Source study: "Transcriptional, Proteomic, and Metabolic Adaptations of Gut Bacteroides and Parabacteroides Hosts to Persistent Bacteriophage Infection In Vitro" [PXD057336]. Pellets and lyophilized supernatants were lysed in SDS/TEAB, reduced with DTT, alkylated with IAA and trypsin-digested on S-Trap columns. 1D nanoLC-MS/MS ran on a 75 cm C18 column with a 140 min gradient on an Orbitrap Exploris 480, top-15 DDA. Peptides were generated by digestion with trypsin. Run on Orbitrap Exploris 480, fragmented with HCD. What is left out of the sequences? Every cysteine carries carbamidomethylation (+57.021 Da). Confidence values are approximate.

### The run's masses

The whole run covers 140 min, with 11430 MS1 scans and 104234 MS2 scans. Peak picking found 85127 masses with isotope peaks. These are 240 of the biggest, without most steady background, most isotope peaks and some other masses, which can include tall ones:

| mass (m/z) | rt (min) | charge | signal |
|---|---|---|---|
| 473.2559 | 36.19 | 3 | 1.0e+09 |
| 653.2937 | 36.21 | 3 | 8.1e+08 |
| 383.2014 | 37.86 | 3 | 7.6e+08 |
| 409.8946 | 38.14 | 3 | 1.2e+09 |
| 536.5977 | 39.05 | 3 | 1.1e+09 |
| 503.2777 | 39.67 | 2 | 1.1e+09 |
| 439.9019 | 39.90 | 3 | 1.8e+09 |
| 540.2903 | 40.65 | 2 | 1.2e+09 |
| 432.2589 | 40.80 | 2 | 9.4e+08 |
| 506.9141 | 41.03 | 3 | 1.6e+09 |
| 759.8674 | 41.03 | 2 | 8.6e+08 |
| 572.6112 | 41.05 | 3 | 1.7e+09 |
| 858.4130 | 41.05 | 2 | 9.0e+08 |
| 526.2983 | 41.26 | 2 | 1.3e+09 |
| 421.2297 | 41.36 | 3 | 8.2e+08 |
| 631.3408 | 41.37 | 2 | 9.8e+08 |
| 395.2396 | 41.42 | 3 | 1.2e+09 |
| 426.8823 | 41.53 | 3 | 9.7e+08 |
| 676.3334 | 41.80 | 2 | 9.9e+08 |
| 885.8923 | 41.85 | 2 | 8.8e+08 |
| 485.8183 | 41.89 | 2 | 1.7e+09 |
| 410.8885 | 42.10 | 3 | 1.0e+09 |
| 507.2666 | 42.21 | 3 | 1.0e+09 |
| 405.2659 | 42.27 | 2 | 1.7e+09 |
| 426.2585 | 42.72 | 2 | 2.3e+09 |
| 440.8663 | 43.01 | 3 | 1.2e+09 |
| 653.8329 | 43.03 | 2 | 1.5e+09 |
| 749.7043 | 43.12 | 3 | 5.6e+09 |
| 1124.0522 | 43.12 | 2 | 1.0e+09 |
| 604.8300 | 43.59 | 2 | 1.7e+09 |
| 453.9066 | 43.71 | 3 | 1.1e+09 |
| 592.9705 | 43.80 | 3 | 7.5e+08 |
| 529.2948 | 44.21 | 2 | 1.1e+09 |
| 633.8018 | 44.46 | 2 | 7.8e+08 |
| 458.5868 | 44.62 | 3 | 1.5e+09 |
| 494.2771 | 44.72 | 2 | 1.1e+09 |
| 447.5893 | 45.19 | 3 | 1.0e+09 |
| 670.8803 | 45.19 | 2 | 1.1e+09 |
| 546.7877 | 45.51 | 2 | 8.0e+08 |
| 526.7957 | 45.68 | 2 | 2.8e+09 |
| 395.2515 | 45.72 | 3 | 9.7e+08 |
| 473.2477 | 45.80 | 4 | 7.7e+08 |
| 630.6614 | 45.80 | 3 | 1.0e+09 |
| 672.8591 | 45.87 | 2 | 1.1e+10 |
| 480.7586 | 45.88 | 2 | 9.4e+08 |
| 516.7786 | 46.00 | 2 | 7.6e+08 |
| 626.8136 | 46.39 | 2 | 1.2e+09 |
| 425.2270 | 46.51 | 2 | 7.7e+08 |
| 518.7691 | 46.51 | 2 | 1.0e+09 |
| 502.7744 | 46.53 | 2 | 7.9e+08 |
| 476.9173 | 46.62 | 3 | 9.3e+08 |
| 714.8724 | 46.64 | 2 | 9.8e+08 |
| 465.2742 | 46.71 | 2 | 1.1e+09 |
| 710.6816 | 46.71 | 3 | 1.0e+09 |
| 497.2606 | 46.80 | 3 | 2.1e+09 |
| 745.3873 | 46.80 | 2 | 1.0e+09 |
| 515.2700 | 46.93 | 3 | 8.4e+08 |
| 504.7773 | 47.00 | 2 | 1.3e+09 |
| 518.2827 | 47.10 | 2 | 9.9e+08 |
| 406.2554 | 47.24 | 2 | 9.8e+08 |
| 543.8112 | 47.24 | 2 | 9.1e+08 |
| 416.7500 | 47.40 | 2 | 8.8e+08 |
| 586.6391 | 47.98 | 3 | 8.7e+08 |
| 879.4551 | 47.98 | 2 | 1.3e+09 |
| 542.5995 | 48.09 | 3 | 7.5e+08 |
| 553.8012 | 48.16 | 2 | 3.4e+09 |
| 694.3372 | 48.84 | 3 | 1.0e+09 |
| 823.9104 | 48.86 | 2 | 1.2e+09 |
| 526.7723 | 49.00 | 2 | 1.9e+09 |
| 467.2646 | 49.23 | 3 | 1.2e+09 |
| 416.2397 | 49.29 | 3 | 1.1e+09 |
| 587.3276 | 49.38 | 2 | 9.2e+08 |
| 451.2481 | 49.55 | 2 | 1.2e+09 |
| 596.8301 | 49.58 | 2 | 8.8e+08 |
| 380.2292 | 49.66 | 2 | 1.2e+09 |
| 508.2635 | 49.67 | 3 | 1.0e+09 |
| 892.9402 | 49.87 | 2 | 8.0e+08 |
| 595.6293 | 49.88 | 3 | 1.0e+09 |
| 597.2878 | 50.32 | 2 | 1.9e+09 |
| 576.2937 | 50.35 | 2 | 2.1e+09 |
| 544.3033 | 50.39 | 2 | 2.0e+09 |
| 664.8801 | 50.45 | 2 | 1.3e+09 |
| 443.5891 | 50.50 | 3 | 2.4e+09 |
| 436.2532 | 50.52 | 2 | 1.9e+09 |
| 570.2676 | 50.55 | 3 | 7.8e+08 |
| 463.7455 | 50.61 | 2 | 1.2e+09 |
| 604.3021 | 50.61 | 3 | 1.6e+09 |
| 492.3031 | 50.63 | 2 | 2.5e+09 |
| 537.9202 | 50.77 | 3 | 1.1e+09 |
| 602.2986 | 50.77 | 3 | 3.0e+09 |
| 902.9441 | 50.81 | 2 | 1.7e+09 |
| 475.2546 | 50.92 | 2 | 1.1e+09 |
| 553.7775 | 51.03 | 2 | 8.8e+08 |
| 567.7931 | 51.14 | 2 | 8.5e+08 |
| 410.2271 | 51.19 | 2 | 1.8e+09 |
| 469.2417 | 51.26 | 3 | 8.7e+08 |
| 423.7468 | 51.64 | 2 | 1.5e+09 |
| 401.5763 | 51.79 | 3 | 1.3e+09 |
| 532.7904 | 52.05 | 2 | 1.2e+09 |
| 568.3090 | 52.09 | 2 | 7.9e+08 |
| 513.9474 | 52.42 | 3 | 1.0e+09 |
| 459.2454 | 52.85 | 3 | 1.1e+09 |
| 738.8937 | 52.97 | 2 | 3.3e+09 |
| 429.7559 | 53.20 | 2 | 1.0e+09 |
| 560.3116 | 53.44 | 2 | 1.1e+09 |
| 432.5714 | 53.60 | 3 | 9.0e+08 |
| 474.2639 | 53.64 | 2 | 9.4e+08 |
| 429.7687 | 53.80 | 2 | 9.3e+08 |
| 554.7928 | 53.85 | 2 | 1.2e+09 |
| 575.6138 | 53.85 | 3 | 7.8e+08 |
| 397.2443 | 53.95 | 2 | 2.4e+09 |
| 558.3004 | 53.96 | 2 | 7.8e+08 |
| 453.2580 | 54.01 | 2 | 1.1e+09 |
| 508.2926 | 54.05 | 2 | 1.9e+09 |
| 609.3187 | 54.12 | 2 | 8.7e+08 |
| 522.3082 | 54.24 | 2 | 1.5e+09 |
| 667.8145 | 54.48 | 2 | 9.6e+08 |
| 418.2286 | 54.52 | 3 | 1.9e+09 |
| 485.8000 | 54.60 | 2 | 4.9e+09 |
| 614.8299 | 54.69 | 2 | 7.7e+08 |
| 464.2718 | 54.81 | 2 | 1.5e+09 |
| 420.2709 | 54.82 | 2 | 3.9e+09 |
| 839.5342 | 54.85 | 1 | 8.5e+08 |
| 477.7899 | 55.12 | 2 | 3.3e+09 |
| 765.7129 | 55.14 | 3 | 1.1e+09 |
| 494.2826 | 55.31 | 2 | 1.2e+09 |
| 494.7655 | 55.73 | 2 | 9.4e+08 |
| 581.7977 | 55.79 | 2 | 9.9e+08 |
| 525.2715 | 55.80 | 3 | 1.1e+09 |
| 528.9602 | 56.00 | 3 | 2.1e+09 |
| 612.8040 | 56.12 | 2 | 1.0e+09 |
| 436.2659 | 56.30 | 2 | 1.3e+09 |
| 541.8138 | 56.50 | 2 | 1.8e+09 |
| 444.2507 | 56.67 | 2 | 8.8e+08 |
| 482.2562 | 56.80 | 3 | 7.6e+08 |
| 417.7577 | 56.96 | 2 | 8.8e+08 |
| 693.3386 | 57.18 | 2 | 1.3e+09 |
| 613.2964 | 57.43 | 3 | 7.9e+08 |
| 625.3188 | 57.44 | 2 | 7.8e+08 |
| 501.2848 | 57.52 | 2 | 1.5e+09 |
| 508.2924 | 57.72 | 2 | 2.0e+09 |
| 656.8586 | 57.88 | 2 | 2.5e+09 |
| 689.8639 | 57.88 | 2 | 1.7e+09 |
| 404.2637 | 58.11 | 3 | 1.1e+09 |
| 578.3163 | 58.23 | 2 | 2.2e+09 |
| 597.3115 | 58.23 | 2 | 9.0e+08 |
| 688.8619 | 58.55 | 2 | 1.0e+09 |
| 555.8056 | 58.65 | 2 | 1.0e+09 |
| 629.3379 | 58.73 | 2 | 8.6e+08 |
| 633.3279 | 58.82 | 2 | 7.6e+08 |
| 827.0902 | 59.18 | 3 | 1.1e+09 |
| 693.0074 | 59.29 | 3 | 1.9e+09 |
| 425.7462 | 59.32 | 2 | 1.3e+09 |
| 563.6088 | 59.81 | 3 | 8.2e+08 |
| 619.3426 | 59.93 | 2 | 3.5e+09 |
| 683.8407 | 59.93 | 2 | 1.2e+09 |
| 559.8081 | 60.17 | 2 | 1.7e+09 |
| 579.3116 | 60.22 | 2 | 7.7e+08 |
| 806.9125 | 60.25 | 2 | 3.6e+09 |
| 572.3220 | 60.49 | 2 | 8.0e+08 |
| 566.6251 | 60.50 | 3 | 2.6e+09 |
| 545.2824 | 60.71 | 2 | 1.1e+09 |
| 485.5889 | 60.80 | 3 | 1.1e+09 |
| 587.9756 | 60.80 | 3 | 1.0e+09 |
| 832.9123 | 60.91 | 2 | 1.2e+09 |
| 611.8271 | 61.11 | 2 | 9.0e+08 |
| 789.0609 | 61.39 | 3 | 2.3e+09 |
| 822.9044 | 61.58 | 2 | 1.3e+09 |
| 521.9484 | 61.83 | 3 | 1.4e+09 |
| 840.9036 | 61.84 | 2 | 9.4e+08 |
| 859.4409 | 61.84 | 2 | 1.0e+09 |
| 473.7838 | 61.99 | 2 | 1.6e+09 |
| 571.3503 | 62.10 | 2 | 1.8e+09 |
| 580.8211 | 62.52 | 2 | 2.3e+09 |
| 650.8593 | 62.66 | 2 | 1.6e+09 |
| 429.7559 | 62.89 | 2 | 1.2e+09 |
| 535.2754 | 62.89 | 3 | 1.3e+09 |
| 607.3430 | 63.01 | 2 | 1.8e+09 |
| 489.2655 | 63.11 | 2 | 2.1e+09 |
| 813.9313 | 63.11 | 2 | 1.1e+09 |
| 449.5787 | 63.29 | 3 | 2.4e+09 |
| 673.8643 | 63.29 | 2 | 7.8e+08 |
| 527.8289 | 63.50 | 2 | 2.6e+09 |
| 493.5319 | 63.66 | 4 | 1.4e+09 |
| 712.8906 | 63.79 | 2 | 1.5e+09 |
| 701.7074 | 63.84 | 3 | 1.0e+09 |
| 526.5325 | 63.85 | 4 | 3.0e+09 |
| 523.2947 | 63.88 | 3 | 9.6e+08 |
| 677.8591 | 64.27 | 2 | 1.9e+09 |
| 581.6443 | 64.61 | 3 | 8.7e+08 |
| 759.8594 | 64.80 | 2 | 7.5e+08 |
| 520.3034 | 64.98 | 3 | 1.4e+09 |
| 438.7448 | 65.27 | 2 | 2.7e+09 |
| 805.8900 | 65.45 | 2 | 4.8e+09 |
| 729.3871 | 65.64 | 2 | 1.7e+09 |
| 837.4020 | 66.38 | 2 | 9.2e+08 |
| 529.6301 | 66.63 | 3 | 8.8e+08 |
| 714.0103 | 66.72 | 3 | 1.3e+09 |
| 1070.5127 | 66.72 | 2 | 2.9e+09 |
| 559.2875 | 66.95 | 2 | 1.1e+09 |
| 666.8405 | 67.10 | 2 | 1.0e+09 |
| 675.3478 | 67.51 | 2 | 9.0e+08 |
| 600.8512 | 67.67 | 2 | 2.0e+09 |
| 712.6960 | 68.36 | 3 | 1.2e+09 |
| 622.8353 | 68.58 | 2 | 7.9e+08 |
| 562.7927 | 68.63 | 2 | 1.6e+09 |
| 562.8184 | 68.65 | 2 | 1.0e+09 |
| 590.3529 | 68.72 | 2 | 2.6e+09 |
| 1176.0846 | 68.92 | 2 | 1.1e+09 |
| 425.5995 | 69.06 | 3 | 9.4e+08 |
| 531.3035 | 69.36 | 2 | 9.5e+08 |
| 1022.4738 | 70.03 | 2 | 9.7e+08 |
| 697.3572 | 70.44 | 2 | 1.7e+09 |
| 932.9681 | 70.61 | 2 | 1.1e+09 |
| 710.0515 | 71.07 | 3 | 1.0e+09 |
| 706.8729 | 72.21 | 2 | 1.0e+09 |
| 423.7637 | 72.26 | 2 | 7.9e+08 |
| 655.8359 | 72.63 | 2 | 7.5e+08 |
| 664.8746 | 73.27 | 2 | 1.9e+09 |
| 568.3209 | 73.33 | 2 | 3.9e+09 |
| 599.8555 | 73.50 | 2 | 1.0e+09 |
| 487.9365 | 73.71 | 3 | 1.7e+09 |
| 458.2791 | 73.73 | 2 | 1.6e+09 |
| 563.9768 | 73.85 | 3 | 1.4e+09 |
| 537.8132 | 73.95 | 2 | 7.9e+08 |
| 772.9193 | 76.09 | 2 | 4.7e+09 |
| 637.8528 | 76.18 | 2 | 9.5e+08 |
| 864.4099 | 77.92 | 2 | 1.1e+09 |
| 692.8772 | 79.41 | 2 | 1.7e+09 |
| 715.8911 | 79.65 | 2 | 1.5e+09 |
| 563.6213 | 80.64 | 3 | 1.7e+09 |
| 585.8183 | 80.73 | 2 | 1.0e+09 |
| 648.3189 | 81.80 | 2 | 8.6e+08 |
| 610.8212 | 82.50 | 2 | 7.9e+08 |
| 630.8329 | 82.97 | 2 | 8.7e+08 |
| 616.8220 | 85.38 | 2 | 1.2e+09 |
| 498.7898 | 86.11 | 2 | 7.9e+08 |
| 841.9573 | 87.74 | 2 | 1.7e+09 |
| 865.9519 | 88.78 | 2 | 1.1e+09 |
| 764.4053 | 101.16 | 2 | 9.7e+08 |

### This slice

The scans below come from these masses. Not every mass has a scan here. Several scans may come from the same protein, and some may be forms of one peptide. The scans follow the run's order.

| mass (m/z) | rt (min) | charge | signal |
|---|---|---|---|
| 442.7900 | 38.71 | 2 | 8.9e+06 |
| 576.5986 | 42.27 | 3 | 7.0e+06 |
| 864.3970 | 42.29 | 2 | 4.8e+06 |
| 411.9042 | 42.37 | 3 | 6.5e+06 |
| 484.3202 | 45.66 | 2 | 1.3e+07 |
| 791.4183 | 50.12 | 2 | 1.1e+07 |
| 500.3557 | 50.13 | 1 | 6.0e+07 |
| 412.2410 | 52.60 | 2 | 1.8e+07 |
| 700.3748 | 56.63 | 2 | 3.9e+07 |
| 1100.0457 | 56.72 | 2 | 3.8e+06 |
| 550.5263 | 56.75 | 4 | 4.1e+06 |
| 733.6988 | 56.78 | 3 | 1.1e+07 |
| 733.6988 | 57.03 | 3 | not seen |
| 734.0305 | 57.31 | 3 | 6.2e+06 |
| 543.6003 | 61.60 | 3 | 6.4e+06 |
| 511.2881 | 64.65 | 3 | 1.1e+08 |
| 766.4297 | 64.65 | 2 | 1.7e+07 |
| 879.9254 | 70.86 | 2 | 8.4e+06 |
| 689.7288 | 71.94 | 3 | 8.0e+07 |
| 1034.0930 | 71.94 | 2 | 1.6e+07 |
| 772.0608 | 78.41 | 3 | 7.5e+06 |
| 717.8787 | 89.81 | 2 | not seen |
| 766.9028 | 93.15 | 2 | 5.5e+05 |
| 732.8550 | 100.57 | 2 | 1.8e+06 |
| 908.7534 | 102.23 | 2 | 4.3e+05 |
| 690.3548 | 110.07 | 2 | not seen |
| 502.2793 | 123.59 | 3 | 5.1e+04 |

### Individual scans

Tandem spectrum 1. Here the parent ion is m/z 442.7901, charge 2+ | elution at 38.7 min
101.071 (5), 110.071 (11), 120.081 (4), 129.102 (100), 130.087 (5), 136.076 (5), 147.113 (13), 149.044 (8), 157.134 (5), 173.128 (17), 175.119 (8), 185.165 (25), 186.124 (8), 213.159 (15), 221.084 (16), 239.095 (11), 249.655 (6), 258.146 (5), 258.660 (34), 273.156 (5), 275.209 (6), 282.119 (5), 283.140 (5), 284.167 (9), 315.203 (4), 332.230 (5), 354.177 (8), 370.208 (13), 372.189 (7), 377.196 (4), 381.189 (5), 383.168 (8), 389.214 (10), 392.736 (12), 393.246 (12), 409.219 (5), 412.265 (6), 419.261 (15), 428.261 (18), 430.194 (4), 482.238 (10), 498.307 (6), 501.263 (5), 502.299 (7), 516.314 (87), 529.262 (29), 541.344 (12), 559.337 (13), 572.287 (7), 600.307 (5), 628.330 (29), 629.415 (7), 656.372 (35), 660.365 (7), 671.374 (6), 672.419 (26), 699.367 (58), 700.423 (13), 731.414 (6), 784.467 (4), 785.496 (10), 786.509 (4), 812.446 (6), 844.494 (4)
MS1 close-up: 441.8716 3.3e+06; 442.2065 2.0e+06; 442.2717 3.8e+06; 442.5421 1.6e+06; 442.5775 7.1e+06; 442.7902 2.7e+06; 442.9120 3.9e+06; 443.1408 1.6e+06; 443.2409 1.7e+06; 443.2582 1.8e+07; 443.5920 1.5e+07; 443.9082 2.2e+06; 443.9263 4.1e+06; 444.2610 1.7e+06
Interpretation: VLIFHKK (95%)
Fragment matches: imm(H) = 110.071, imm(F) = 120.081, y1-H2O = 129.102, y1-NH3 = 130.087, y1 = 147.113, a2 = 185.165, b2 = 213.159, y2 = 275.209, y3 = 412.265, y4 = 559.337, y5 = 672.419, y6 = 785.496
Probable second peptide in the scan: VKDLPGVR (2+), giving y1 = 175.119, y4 = 428.261, y5 = 541.344, y6 = 656.372, y7 = 784.467

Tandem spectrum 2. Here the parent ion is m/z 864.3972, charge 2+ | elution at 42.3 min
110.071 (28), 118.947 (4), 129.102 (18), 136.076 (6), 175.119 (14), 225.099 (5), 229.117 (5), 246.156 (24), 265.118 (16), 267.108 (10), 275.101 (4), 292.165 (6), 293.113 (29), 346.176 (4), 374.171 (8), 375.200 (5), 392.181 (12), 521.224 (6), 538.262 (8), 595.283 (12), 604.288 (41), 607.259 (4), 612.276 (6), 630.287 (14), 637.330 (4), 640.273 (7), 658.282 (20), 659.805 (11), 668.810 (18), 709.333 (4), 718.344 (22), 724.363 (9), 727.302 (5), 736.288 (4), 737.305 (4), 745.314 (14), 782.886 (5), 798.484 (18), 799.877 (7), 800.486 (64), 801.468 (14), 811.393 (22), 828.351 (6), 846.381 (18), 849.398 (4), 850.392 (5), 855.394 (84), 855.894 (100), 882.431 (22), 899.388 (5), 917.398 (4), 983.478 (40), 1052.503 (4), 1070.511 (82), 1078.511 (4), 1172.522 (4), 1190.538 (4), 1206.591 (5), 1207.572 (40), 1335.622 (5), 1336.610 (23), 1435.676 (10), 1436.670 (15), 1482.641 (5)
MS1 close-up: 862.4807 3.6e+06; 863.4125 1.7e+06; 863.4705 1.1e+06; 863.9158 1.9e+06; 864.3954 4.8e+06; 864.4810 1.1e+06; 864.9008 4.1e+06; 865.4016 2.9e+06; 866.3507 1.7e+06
Interpretation: EYVEHSTASSVYEAR (99%)
Fragment matches: imm(H) = 110.071, imm(Y) = 136.076, y1 = 175.119, int. HS = 225.099, int. VE = 229.117, y2 = 246.156, a2 = 265.118, int. EH = 267.108, b2-H2O = 275.101, b2 = 293.113, b3-H2O = 374.171, y3 = 375.200, b3 = 392.181, b4 = 521.224, y4 = 538.262, y11-H2O++ = 595.283, y11++ = 604.288, a5 = 630.287, y5 = 637.330, b5-H2O = 640.273, b5 = 658.282, y12-H2O++ = 659.805, y12++ = 668.810, y13-H2O++ = 709.333, y13++ = 718.344, y6 = 724.363, b6-H2O = 727.302, b6 = 745.314, y14++ = 799.877, y7 = 811.393, b7-H2O = 828.351, p-H2O++ = 855.394, p-H2O++ M+1 = 855.894, y8 = 882.431, b8-H2O = 899.388, b8 = 917.398, y9 = 983.478, y10-H2O = 1052.503, y10 = 1070.511, b11-H2O = 1172.522, b11 = 1190.538, y11 = 1207.572, y12 = 1336.610, y13 = 1435.676, y13 M+1 = 1436.670, b13 = 1482.641

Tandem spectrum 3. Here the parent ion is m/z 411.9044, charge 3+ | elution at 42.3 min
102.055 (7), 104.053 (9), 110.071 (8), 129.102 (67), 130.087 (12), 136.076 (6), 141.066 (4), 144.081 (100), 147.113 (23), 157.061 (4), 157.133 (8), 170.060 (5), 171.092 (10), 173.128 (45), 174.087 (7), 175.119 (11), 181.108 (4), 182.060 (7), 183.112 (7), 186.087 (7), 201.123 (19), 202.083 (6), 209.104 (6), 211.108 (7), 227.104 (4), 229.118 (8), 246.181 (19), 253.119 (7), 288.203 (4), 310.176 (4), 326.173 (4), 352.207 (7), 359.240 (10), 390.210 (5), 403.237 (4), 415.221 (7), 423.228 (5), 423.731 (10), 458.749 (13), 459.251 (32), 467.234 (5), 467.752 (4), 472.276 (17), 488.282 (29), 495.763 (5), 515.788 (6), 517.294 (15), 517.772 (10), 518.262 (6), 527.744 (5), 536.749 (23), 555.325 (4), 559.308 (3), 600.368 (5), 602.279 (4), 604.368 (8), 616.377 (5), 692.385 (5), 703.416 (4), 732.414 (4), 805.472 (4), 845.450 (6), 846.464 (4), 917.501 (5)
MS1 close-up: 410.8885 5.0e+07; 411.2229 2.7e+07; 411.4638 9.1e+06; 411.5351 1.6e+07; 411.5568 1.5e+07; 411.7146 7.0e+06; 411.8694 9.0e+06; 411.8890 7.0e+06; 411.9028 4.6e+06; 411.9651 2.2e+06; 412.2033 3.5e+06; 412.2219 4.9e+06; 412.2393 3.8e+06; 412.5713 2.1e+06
Interpretation: SLVELHHGTIK (99%)
Fragment matches: imm(E) = 102.055, imm(H) = 110.071, y1-H2O = 129.102, y1-NH3 = 130.087, y1 = 147.113, a2 = 173.128, b2-H2O = 183.112, b2 = 201.123, y7++ = 403.237, y8-H2O++ = 458.749, y8-NH3++ = 459.251, y8++ = 467.752, y9++ = 517.294, y5 = 555.325, y6 = 692.385, y7 = 805.472

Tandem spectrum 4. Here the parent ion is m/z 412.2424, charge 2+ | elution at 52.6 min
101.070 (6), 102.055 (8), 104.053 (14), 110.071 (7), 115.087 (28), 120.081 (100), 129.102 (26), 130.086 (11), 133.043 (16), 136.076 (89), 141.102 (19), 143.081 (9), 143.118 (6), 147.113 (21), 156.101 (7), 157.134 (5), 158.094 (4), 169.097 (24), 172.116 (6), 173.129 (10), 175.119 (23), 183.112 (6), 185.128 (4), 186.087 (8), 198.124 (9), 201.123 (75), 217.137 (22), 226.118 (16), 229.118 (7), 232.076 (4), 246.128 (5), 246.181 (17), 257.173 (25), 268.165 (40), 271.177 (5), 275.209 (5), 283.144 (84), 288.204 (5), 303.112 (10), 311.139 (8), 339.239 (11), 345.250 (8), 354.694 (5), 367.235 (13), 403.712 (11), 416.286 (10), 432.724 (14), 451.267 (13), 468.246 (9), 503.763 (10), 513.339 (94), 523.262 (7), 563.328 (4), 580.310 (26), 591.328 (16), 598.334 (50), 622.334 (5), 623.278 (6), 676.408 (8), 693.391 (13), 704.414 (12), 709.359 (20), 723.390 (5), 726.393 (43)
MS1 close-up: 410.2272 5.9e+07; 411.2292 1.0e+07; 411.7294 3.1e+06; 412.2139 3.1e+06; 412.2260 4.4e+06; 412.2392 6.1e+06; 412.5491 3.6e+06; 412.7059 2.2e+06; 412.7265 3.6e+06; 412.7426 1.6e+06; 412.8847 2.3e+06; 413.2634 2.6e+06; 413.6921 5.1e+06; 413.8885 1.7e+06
Interpretation: FYPAVVK (90%)
Fragment matches: imm(F) = 120.081, y1-H2O = 129.102, y1-NH3 = 130.086, imm(Y) = 136.076, y1 = 147.113, y2 = 246.181, y5++ = 257.173, int. PAV = 268.165, a2 = 283.144, b2 = 311.139, y3 = 345.250, int. PAVV = 367.235, y4 = 416.286, y5 = 513.339, y6 = 676.408

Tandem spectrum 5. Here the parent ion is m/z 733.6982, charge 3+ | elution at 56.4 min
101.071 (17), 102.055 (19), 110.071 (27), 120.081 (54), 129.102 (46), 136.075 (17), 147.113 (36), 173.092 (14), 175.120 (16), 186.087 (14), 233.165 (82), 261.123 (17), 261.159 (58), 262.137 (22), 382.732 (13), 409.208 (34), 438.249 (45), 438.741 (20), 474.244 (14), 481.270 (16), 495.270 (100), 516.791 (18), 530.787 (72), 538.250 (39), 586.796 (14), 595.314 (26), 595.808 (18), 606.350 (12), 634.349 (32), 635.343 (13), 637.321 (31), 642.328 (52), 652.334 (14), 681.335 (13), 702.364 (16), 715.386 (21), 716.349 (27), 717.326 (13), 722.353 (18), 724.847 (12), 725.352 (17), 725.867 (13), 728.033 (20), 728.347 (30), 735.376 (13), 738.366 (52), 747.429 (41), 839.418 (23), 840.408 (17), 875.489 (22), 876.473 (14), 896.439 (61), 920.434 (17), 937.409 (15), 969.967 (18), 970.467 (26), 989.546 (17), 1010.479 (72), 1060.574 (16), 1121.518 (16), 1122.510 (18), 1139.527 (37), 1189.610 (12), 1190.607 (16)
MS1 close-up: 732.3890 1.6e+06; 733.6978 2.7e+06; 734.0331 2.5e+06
Interpretation: LFVHHIQNAENGTTVEFDK (99%)
Fragment matches: imm(Q) = 101.071, imm(E) = 102.055, imm(H) = 110.071, imm(F) = 120.081, y1-H2O = 129.102, y1 = 147.113, int. NA = 186.087, a2 = 233.165, b2 = 261.159, y2 = 262.137, y3 = 409.208, b7++ = 438.249, b8++ = 495.270, b9++ = 530.787, y4 = 538.250, b10-NH3++ = 586.796, b10++ = 595.314, a5 = 606.350, b5 = 634.349, y5 = 637.321, b11++ = 652.334, b13-H2O++ = 722.353, p-NH3+++ = 728.033, y6 = 738.366, b6 = 747.429, y7 = 839.418, b7 = 875.489, y8 = 896.439, y16++ = 920.434, y17++ = 969.967, y17++ M+1 = 970.467, b8 = 989.546, y9 = 1010.479, b9 = 1060.574, y10-H2O = 1121.518, y10-NH3 = 1122.510, y10 = 1139.527, b10 = 1189.610, b10 M+1 = 1190.607

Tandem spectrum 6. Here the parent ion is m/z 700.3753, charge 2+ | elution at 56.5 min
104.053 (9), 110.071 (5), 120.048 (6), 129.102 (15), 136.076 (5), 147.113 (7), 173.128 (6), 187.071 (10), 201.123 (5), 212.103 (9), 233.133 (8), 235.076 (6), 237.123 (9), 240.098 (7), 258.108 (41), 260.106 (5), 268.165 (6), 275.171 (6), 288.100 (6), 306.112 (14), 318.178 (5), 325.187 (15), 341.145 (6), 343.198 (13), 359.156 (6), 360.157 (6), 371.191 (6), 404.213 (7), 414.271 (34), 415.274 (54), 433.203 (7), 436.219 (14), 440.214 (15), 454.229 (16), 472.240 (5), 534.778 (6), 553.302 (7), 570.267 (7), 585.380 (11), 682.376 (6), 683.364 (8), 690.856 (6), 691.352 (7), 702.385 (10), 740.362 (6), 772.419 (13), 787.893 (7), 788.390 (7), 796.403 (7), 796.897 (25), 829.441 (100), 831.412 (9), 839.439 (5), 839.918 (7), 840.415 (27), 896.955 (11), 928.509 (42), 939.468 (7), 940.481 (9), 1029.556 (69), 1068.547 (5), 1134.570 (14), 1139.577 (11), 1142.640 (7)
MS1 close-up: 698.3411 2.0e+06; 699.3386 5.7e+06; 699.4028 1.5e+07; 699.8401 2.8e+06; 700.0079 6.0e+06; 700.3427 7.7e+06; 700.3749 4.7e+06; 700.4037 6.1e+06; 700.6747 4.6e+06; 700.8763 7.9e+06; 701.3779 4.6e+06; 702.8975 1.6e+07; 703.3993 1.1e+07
Interpretation: EGAITVGAPTVEGAK (99%)
Fragment matches: y1-H2O = 129.102, y1 = 147.113, b2 = 187.071, y2-NH3 = 201.123, b3-H2O = 240.098, b3 = 258.108, y3 = 275.171, int. VGAP = 325.187, a4 = 343.198, b4 = 371.191, y4 = 404.213, b5-H2O = 454.229, b5 = 472.240, b6-H2O = 553.302, y8 = 772.419, y9 = 829.441, y10 = 928.509, y11 = 1029.556, y12 = 1142.640

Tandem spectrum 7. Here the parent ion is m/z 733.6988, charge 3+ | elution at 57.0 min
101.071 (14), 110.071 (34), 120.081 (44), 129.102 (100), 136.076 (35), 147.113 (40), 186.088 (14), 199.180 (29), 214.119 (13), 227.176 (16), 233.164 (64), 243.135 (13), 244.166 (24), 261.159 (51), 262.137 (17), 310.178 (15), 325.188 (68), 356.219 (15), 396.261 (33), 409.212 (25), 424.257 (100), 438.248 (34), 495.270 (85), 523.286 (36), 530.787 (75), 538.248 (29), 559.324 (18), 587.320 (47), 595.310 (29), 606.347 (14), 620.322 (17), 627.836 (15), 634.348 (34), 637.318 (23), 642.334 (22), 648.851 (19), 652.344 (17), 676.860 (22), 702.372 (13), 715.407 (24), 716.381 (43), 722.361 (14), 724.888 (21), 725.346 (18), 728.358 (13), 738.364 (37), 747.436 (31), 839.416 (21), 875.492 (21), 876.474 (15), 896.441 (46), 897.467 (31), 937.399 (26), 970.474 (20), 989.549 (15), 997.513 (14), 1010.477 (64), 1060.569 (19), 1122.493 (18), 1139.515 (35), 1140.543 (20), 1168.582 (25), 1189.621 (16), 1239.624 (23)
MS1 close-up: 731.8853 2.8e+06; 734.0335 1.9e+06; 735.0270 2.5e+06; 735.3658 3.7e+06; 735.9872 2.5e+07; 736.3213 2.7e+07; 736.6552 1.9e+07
Same precursor as scan 5. Recurring here: scan 5's y3, y4, y5, y6, y7, y8, y9 and y10.
Interpretation: LFVHHIQNAENGTTVEFDK (99%)
Fragment matches: imm(Q) = 101.071, imm(H) = 110.071, imm(F) = 120.081, y1-H2O = 129.102, y1 = 147.113, int. NA = 186.088, a2 = 233.164, b2 = 261.159, y2 = 262.137, y3 = 409.212, b7++ = 438.248, b8++ = 495.270, b9++ = 530.787, y4 = 538.248, b10++ = 595.310, b5 = 634.348, y5 = 637.318, b11++ = 652.344, b13-H2O++ = 722.361, y6 = 738.364, b6 = 747.436, y7 = 839.416, b7 = 875.492, y8 = 896.441, b8 = 989.549, y9 = 1010.477, b9 = 1060.569, y10-NH3 = 1122.493, y10 = 1139.515, b10 = 1189.621

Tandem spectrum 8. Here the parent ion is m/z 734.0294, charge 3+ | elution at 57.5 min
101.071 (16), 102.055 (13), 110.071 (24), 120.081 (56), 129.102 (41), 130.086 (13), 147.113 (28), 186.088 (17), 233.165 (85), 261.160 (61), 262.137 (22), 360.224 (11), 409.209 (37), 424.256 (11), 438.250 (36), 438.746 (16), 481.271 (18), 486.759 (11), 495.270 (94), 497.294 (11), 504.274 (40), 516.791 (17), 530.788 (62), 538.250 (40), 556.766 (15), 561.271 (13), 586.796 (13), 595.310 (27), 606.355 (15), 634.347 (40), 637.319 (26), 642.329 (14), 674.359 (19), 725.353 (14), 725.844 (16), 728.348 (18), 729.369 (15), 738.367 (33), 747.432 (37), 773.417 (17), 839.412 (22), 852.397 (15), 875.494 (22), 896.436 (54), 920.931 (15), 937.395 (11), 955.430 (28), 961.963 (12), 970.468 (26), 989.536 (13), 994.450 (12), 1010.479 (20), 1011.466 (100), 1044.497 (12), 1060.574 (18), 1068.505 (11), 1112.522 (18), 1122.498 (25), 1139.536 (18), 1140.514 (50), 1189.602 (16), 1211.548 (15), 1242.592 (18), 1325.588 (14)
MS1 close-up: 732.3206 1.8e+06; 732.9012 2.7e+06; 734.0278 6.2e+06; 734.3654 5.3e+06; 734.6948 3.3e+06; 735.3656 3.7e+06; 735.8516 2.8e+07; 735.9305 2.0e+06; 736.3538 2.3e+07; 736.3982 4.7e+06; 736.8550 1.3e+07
Compared with scan 7, this peptide measures about 0.99 Da heavier. Recurring here: that scan's y1, y2, y3, y4, y5, y6, y7 and y8. Moved by the same mass: scan 7's y9 to 1011.466, y10 to 1140.514.
Interpretation: LFVHHIQNAEN(+0.98)GTTVEFDK (98%)
Fragment matches: imm(Q) = 101.071, imm(E) = 102.055, imm(H) = 110.071, imm(F) = 120.081, y1-H2O = 129.102, y1-NH3 = 130.086, y1 = 147.113, int. NA = 186.088, a2 = 233.165, b2 = 261.160, y2 = 262.137, b3 = 360.224, y3 = 409.209, b7++ = 438.250, b8-NH3++ = 486.759, b8++ = 495.270, b4 = 497.294, b9++ = 530.788, y4 = 538.250, b10-NH3++ = 586.796, b10++ = 595.310, a5 = 606.355, b5 = 634.347, y5 = 637.319, p-NH3+++ = 728.348, y6 = 738.367, b6 = 747.432, y7 = 839.412, y15++ = 852.397, b7 = 875.494, y8 = 896.436, y16++ = 920.931, y17++ = 970.468, b8 = 989.536, y9-NH3 = 994.450, y9 = 1011.466, b9 = 1060.574, y10-H2O = 1122.498, y10 = 1140.514, b10 = 1189.602, y11 = 1211.548, y12 = 1325.588

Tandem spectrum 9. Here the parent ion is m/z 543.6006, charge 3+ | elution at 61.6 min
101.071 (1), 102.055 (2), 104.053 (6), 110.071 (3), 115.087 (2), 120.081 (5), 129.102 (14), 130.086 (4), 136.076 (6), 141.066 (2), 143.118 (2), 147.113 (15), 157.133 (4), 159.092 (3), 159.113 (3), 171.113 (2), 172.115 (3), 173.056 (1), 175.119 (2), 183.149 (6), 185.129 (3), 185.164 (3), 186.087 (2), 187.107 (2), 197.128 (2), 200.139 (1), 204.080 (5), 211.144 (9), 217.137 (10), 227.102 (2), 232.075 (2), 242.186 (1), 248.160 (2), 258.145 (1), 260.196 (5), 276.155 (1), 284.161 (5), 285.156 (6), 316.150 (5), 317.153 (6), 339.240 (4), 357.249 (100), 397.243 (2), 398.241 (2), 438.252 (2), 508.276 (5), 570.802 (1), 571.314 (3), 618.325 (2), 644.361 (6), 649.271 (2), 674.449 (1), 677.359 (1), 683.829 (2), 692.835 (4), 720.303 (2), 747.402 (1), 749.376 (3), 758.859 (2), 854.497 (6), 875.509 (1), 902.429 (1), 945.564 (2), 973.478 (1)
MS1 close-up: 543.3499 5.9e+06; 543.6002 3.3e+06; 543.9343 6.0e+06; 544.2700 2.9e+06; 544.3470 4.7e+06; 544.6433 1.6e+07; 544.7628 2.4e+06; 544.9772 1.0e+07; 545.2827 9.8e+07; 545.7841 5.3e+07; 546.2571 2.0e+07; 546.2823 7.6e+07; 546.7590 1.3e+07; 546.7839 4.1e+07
Interpretation: MIEDFEEKVPYTK (99%)
Fragment matches: imm(E) = 102.055, imm(M) = 104.053, imm(F) = 120.081, y1-H2O = 129.102, y1-NH3 = 130.086, imm(Y) = 136.076, y1 = 147.113, a2 = 217.137, y2 = 248.160, y4 = 508.276, y9++ = 570.802, y11-H2O++ = 683.829, y11++ = 692.835, y12++ = 749.376

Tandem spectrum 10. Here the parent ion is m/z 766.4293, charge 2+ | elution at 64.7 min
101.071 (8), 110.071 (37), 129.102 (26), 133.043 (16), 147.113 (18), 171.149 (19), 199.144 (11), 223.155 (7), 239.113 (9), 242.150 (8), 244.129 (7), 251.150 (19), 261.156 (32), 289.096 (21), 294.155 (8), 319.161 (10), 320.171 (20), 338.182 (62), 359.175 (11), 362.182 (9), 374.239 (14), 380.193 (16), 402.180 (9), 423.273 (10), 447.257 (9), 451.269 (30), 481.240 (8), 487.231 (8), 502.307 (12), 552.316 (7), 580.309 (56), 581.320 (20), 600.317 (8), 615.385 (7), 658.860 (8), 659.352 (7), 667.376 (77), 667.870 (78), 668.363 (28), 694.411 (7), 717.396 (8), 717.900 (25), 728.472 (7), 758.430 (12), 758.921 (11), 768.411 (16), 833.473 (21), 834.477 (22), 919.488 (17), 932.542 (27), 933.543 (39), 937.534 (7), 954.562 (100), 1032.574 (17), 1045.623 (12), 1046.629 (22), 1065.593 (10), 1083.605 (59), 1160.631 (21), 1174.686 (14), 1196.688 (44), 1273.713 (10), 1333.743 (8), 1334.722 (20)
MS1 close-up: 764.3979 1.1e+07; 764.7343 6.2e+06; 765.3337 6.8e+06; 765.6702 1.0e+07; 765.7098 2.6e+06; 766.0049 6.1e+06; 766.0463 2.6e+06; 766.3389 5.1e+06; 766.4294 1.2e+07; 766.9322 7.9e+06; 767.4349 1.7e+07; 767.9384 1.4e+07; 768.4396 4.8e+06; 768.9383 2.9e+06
Interpretation: VVCQIVSSLVKGDK (99%)
Fragment matches: imm(Q) = 101.071, y1-H2O = 129.102, imm(C(cam)) = 133.043, y1 = 147.113, a2 = 171.149, b2 = 199.144, y2-H2O = 244.129, y3 = 319.161, b3 = 359.175, y4 = 447.257, b4 = 487.231, b5 = 600.317, b7-H2O = 768.411, y8 = 833.473, y8 M+1 = 834.477, y9 = 932.542, y10 = 1045.623

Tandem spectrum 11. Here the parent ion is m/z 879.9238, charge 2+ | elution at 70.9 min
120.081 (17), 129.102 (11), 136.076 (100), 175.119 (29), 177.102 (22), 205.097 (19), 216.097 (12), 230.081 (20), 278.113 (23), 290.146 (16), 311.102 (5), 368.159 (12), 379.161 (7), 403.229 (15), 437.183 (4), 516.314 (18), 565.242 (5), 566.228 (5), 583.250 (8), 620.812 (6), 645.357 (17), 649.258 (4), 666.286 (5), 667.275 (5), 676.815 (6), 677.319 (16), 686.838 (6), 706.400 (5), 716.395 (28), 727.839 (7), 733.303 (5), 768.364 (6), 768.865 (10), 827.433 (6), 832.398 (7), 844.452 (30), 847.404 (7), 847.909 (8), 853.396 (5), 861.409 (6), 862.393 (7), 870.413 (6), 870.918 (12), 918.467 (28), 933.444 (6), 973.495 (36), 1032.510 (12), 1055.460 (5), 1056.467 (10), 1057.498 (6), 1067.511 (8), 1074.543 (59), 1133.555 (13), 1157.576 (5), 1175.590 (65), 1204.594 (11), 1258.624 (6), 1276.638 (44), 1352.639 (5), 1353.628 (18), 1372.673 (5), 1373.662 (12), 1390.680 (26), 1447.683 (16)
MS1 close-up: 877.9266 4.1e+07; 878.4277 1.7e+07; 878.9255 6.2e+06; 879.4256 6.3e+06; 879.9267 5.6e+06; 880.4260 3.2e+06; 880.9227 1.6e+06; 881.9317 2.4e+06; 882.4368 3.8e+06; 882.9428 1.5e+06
Interpretation: GFYNTTTEQAELLDR via the M+1 peak (99%)
Fragment matches: imm(F) = 120.081, imm(Y) = 136.076, y1 = 175.119, a2 = 177.102, b2 = 205.097, int. NT = 216.097, int. YN = 278.113, y2 = 290.146, b3 = 368.159, int. YNT = 379.161, y3 = 403.229, y4 = 516.314, b5-H2O = 565.242, b5-NH3 = 566.228, b5 = 583.250, y5 = 645.357, b6-H2O = 666.286, b6-NH3 = 667.275, y12-H2O++ = 686.838, y6 = 716.395, y13-H2O++ = 768.364, y13-NH3++ = 768.865, y7-NH3 = 827.433, y7 = 844.452, p-H2O++ = 870.413, p-H2O++ M+1 = 870.918, y8 = 973.495, y9 = 1074.543, y10-H2O = 1157.576, y10 = 1175.590, y11-H2O = 1258.624, y11 = 1276.638, y12-H2O = 1372.673, y12-NH3 = 1373.662, y12 = 1390.680

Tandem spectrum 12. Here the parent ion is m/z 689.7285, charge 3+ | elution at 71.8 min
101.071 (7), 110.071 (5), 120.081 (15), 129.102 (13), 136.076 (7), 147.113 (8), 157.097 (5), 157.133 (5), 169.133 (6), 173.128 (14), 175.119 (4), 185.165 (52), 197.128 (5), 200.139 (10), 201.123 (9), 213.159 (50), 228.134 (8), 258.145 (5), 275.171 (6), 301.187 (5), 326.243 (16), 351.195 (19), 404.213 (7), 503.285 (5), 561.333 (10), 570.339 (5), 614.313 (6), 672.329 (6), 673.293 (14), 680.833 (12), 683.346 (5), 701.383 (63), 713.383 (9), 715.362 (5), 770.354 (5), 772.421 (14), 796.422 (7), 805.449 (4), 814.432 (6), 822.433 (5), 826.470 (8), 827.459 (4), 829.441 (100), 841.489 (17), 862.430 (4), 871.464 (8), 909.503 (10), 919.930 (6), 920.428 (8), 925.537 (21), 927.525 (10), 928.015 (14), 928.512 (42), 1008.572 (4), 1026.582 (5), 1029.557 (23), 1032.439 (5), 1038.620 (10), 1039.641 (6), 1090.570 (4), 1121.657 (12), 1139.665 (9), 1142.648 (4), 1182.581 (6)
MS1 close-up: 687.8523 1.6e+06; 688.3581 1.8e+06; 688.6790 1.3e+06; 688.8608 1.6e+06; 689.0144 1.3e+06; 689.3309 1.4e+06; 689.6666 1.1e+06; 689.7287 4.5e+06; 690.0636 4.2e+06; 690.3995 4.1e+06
Relative to scan 6, the neutral mass is about 667.43 Da heavier. Shared peaks include scan 6's y1, y3, y4, y8, y9, y10, y11 and y12. Shifted by that mass: scan 6's b3 to 925.537 (b9 here), b4 to 1038.620 (b10 here), b5 to 1139.665 (b11 here).
Interpretation: VLLVDKEGAITVGAPTVEGAK (99%)
Fragment matches: y1-H2O = 129.102, y1 = 147.113, int. VG = 157.097, a2 = 185.165, y2-H2O = 200.139, y2-NH3 = 201.123, b2 = 213.159, int. VGA = 228.134, y3-NH3 = 258.145, y3 = 275.171, b3 = 326.243, y7++ = 351.195, y4 = 404.213, y5 = 503.285, b11-H2O++ = 561.333, b11++ = 570.339, y7 = 701.383, y8 = 772.421, y9 = 829.441, y18++ = 871.464, b9 = 925.537, y19++ = 928.015, y10 = 928.512, y11 = 1029.557, b10 = 1038.620, b11-H2O = 1121.657, b11 = 1139.665, y12 = 1142.648

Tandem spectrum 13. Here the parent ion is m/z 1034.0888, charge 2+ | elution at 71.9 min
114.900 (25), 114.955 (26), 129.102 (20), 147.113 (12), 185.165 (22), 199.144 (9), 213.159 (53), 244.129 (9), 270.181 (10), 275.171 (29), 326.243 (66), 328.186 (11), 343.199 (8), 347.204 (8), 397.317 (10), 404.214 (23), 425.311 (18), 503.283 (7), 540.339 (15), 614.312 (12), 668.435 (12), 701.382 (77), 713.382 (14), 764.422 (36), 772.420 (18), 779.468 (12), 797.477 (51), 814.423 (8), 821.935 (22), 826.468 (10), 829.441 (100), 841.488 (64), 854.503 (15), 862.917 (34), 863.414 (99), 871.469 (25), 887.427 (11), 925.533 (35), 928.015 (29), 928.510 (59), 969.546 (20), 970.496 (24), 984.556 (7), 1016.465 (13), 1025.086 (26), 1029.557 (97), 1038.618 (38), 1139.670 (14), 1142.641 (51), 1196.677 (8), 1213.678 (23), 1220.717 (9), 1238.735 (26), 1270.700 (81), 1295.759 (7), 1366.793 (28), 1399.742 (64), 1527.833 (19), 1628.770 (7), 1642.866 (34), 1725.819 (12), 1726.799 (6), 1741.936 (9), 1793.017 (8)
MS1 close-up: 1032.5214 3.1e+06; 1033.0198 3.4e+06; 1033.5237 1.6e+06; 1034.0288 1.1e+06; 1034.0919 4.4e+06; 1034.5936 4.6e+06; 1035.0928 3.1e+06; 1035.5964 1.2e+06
Same neutral mass as scan 12, in a different charge state and at about the same time. Recurring here: scan 12's y7, y8, y9, y10, y11, y12, y18++ and y19++.
Interpretation: VLLVDKEGAITVGAPTVEGAK (99%)
Fragment matches: y1-H2O = 129.102, y1 = 147.113, a2 = 185.165, b2 = 213.159, int. DK = 244.129, y3 = 275.171, b3 = 326.243, int. LVD = 328.186, int. VDK = 343.199, a4 = 397.317, y4 = 404.214, b4 = 425.311, y5 = 503.283, b5 = 540.339, b6 = 668.435, y7 = 701.382, y16++ = 764.422, y8 = 772.420, b7-H2O = 779.468, b7 = 797.477, y17++ = 821.935, y9 = 829.441, b8 = 854.503, y18++ = 871.469, b9 = 925.533, y19++ = 928.015, y10 = 928.510, y20++ = 984.556, p-H2O++ = 1025.086, y11 = 1029.557, b10 = 1038.618, b11 = 1139.670, y12 = 1142.641, y13 = 1213.678, b12-H2O = 1220.717, b12 = 1238.735, y14 = 1270.700, b13 = 1295.759, b14 = 1366.793, y15 = 1399.742, y16 = 1527.833, y17 = 1642.866, y18 = 1741.936, b18 = 1793.017
Probable second peptide in the scan: VVVDAGDSQNLQPGQIVTAR (2+), giving b2 = 199.144, y3 = 347.204, y8 = 841.488, y9 = 969.546, y11 = 1196.677

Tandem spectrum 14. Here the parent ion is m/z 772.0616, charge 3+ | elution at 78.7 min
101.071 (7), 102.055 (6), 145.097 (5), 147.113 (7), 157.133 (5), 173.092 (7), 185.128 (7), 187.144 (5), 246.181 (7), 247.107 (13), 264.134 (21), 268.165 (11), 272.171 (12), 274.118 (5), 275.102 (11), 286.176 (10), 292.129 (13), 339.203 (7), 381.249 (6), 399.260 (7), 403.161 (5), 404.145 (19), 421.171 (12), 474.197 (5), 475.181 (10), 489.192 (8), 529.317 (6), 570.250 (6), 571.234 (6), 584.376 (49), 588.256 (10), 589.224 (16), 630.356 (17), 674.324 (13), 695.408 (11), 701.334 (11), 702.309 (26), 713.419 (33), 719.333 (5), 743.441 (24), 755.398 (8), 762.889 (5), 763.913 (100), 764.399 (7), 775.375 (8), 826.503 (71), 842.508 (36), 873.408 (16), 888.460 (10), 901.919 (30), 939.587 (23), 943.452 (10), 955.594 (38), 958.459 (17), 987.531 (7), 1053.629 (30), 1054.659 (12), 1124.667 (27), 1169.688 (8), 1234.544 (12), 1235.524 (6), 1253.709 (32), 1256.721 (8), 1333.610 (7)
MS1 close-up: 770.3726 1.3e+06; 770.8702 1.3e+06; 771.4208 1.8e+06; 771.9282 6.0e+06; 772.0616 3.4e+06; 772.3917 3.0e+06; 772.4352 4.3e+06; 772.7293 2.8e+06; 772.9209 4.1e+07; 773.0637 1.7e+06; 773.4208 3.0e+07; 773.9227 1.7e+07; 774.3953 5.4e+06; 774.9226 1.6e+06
Interpretation: IATILGPSDIVSDNNHIYSER (90%)
Fragment matches: imm(E) = 102.055, a2 = 157.133, b2 = 185.128, b3-H2O = 268.165, b3 = 286.176, b4-H2O = 381.249, b4 = 399.260, y15++ = 873.408, y16++ = 901.919, y17++ = 958.459, y10 = 1234.544, y11 = 1333.610
Probable second peptide in the scan: QYEANIIEPLQVK (2+), giving y1 = 147.113, y2 = 246.181, b2 = 292.129, b3 = 421.171, y5 = 584.376, y6 = 713.419, b6 = 719.333, y7 = 826.503, y8 = 939.587, y9 = 1053.629, y10 = 1124.667, y11 = 1253.709

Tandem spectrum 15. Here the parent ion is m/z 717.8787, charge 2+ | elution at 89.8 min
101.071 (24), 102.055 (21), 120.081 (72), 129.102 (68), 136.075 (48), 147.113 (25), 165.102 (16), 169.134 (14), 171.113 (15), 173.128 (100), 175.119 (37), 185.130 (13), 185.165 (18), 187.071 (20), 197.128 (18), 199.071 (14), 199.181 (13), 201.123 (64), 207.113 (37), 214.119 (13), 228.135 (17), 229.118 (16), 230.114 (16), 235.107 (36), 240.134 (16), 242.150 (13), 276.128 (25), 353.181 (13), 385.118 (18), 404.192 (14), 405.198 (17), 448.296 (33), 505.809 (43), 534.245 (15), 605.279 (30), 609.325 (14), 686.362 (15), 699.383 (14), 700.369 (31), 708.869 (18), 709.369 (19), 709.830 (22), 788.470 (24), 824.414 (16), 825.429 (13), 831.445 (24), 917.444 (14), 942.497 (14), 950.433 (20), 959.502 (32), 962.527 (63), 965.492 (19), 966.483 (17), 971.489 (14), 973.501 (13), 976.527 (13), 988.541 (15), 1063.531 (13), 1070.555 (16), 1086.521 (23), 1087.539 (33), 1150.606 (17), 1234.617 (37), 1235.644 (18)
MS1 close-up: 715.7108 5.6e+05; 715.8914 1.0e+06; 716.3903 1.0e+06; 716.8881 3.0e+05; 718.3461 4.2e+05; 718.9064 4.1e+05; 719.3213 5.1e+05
Interpretation: SIFQQLLAEEKE (99%)
Fragment matches: imm(Q) = 101.071, imm(E) = 102.055, imm(F) = 120.081, a2 = 173.128, b2 = 201.123, int. FQQ = 404.192, y3 = 405.198, y4 = 534.245, y5 = 605.279, b6-H2O = 699.383, b6-NH3 = 700.369, p-H2O++ = 708.869, p-NH3++ = 709.369, y7 = 831.445, y8 = 959.502, y10 = 1234.617

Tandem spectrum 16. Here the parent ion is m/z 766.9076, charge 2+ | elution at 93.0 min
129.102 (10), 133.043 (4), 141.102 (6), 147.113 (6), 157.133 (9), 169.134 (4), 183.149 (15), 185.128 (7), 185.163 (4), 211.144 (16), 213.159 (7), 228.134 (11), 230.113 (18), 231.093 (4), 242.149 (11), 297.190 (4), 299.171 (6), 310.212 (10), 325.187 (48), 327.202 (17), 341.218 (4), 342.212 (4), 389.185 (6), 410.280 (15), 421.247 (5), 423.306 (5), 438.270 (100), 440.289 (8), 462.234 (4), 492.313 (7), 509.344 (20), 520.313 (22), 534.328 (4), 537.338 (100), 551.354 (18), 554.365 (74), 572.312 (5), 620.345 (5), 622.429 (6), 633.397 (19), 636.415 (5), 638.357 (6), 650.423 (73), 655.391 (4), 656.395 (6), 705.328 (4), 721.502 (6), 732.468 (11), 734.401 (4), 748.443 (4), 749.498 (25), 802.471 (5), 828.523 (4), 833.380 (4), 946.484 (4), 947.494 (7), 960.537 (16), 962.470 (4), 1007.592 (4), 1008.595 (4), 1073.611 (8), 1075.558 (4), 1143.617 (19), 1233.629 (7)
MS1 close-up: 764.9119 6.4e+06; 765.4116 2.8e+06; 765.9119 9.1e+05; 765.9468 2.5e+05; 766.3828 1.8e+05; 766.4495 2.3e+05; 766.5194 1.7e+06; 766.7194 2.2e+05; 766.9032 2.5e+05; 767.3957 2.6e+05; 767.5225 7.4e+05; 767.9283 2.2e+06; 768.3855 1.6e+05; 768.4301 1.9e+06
Interpretation: none found

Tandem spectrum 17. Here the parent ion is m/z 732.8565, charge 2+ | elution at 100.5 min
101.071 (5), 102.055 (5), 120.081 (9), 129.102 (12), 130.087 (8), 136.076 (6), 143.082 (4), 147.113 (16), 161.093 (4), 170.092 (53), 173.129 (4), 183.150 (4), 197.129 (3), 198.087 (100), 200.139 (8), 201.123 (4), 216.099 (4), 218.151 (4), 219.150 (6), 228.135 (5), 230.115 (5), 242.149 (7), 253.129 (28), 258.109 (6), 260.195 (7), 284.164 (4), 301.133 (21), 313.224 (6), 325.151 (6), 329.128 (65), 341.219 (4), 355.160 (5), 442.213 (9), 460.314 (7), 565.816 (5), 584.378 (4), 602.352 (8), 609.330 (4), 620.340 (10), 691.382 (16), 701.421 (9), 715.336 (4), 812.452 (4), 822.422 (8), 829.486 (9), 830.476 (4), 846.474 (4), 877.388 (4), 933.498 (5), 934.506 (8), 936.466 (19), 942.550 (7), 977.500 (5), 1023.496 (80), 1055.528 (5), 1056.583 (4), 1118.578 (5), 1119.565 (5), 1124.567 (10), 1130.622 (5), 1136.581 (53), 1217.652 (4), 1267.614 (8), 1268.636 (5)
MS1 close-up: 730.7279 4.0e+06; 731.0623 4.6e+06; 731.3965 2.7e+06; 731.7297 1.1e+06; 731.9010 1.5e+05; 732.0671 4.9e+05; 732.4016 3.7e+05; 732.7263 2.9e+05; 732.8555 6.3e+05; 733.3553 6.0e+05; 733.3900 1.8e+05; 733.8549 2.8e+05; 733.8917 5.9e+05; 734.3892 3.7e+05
Interpretation: no confident match

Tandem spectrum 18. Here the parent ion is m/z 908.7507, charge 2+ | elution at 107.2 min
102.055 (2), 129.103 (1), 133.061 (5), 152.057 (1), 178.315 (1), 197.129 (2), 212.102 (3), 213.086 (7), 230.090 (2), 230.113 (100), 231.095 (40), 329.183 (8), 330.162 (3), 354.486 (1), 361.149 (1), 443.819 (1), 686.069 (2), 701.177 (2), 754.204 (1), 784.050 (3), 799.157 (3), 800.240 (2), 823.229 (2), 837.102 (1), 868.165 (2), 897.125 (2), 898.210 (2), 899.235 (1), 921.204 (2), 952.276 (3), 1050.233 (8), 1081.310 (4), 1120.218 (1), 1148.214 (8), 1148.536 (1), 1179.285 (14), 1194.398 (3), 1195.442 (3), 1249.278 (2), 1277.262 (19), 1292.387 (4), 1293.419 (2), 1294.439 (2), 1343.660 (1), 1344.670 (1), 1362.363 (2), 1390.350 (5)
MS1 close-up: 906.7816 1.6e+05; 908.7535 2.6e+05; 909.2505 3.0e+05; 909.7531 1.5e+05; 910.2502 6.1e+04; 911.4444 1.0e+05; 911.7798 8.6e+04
Interpretation: unidentified

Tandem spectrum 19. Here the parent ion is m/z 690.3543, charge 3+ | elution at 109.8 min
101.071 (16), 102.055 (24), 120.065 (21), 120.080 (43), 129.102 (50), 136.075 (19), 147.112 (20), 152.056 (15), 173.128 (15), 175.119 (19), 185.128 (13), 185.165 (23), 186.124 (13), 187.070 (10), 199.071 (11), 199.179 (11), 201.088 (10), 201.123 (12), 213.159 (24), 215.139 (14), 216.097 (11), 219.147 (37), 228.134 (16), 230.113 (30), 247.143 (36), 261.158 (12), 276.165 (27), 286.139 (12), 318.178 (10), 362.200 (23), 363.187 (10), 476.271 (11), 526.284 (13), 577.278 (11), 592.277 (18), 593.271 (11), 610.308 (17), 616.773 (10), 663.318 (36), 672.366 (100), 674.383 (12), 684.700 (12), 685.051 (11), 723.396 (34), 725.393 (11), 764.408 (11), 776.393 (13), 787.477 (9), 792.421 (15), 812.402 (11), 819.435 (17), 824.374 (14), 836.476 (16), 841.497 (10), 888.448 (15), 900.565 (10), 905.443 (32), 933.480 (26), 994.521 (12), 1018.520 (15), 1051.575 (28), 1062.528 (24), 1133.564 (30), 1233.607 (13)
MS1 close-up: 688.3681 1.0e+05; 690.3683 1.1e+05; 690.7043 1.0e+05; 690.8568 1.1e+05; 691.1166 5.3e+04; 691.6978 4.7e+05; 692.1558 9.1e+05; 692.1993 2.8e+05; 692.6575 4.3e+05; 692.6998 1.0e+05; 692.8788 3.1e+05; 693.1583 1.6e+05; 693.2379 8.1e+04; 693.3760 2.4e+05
Interpretation: no confident match
Some peaks fit a peptide that may have been co-isolated: RPMPQLISQIELAAMQDK (3+), giving y1 = 147.112, y5 = 592.277, y6 = 663.318, b6 = 723.396, y7 = 776.393, b7 = 836.476, y8 = 905.443, y9 = 1018.520, b9 = 1051.575, y11 = 1233.607

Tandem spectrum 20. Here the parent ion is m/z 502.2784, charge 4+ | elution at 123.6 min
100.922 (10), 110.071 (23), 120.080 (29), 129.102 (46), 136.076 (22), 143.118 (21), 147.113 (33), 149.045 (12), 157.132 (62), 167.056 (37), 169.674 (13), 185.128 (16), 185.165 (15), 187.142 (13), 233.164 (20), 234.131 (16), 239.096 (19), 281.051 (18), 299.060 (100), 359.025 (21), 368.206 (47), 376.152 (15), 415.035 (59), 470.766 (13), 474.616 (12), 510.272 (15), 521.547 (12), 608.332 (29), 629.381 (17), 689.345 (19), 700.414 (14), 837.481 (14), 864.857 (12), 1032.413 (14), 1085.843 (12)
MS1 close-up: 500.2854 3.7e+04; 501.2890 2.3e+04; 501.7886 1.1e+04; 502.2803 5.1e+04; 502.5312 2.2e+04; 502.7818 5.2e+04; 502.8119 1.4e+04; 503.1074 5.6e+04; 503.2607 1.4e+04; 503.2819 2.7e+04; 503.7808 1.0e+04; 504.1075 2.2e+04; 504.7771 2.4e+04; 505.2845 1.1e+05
Interpretation: unassigned

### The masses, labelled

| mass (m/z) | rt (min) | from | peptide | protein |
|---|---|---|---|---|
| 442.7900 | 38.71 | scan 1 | VLIFHKK | rplU |
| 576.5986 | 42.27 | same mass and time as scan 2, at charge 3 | EYVEHSTASSVYEAR | nspC |
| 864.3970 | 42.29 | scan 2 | EYVEHSTASSVYEAR | nspC |
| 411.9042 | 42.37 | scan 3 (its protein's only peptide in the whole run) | SLVELHHGTIK | histidine kinase (A0A4Q5HEW0) (rests on one peptide) |
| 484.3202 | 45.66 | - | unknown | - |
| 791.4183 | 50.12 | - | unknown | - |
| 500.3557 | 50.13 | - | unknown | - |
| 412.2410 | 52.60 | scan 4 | FYPAVVK | nspC |
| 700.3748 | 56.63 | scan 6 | EGAITVGAPTVEGAK | rplU |
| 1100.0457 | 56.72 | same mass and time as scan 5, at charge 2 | LFVHHIQNAENGTTVEFDK | rplU |
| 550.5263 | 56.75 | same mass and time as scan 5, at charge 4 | LFVHHIQNAENGTTVEFDK | rplU |
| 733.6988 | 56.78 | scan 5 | LFVHHIQNAENGTTVEFDK | rplU |
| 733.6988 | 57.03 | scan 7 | LFVHHIQNAENGTTVEFDK | rplU |
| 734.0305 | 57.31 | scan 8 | LFVHHIQNAEN(+0.98)GTTVEFDK | rplU |
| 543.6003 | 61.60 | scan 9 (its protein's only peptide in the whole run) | MIEDFEEKVPYTK | Abi family protein (A0A412P8J4) (rests on one peptide) |
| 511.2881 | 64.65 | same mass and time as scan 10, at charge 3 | VVCQIVSSLVKGDK | rplU |
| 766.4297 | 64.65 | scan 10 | VVCQIVSSLVKGDK | rplU |
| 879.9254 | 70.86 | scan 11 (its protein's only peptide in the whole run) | GFYNTTTEQAELLDR via the M+1 peak | lptD (rests on one peptide) |
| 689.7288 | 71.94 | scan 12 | VLLVDKEGAITVGAPTVEGAK | rplU |
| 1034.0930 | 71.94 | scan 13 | VLLVDKEGAITVGAPTVEGAK | rplU |
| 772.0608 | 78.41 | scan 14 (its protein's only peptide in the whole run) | IATILGPSDIVSDNNHIYSER | lptD (rests on one peptide) |
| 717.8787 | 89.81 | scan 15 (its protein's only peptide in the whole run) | SIFQQLLAEEKE | Putative hydrolase (A0A6N2WWH6) (rests on one peptide) |
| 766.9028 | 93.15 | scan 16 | unknown | - |
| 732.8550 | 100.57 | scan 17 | unknown | - |
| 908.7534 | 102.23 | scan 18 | unknown | - |
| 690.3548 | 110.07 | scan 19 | unknown | - |
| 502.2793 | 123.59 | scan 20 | unknown | - |

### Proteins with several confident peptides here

- Scans 1, 5, 6, 7, 8, 10, 12 and 13: 5 peptides of Large ribosomal subunit protein bL21 (rplU, A0A3E4IM91, Bacteroides intestinalis). These scans cover residues 20-80 of its 105 residues.
- Scans 2 and 4: 2 peptides of Carboxynorspermidine/carboxyspermidine decarboxylase (nspC, A0A6N2RW81, Bacteroides intestinalis). These scans cover residues 55-69 and 112-118 of its 379 residues.
- Scans 11 and 14: 2 peptides of LPS-assembly protein LptD (lptD, A0A6N2XF62, Bacteroides intestinalis). These scans cover residues 210-245 of its 553 residues.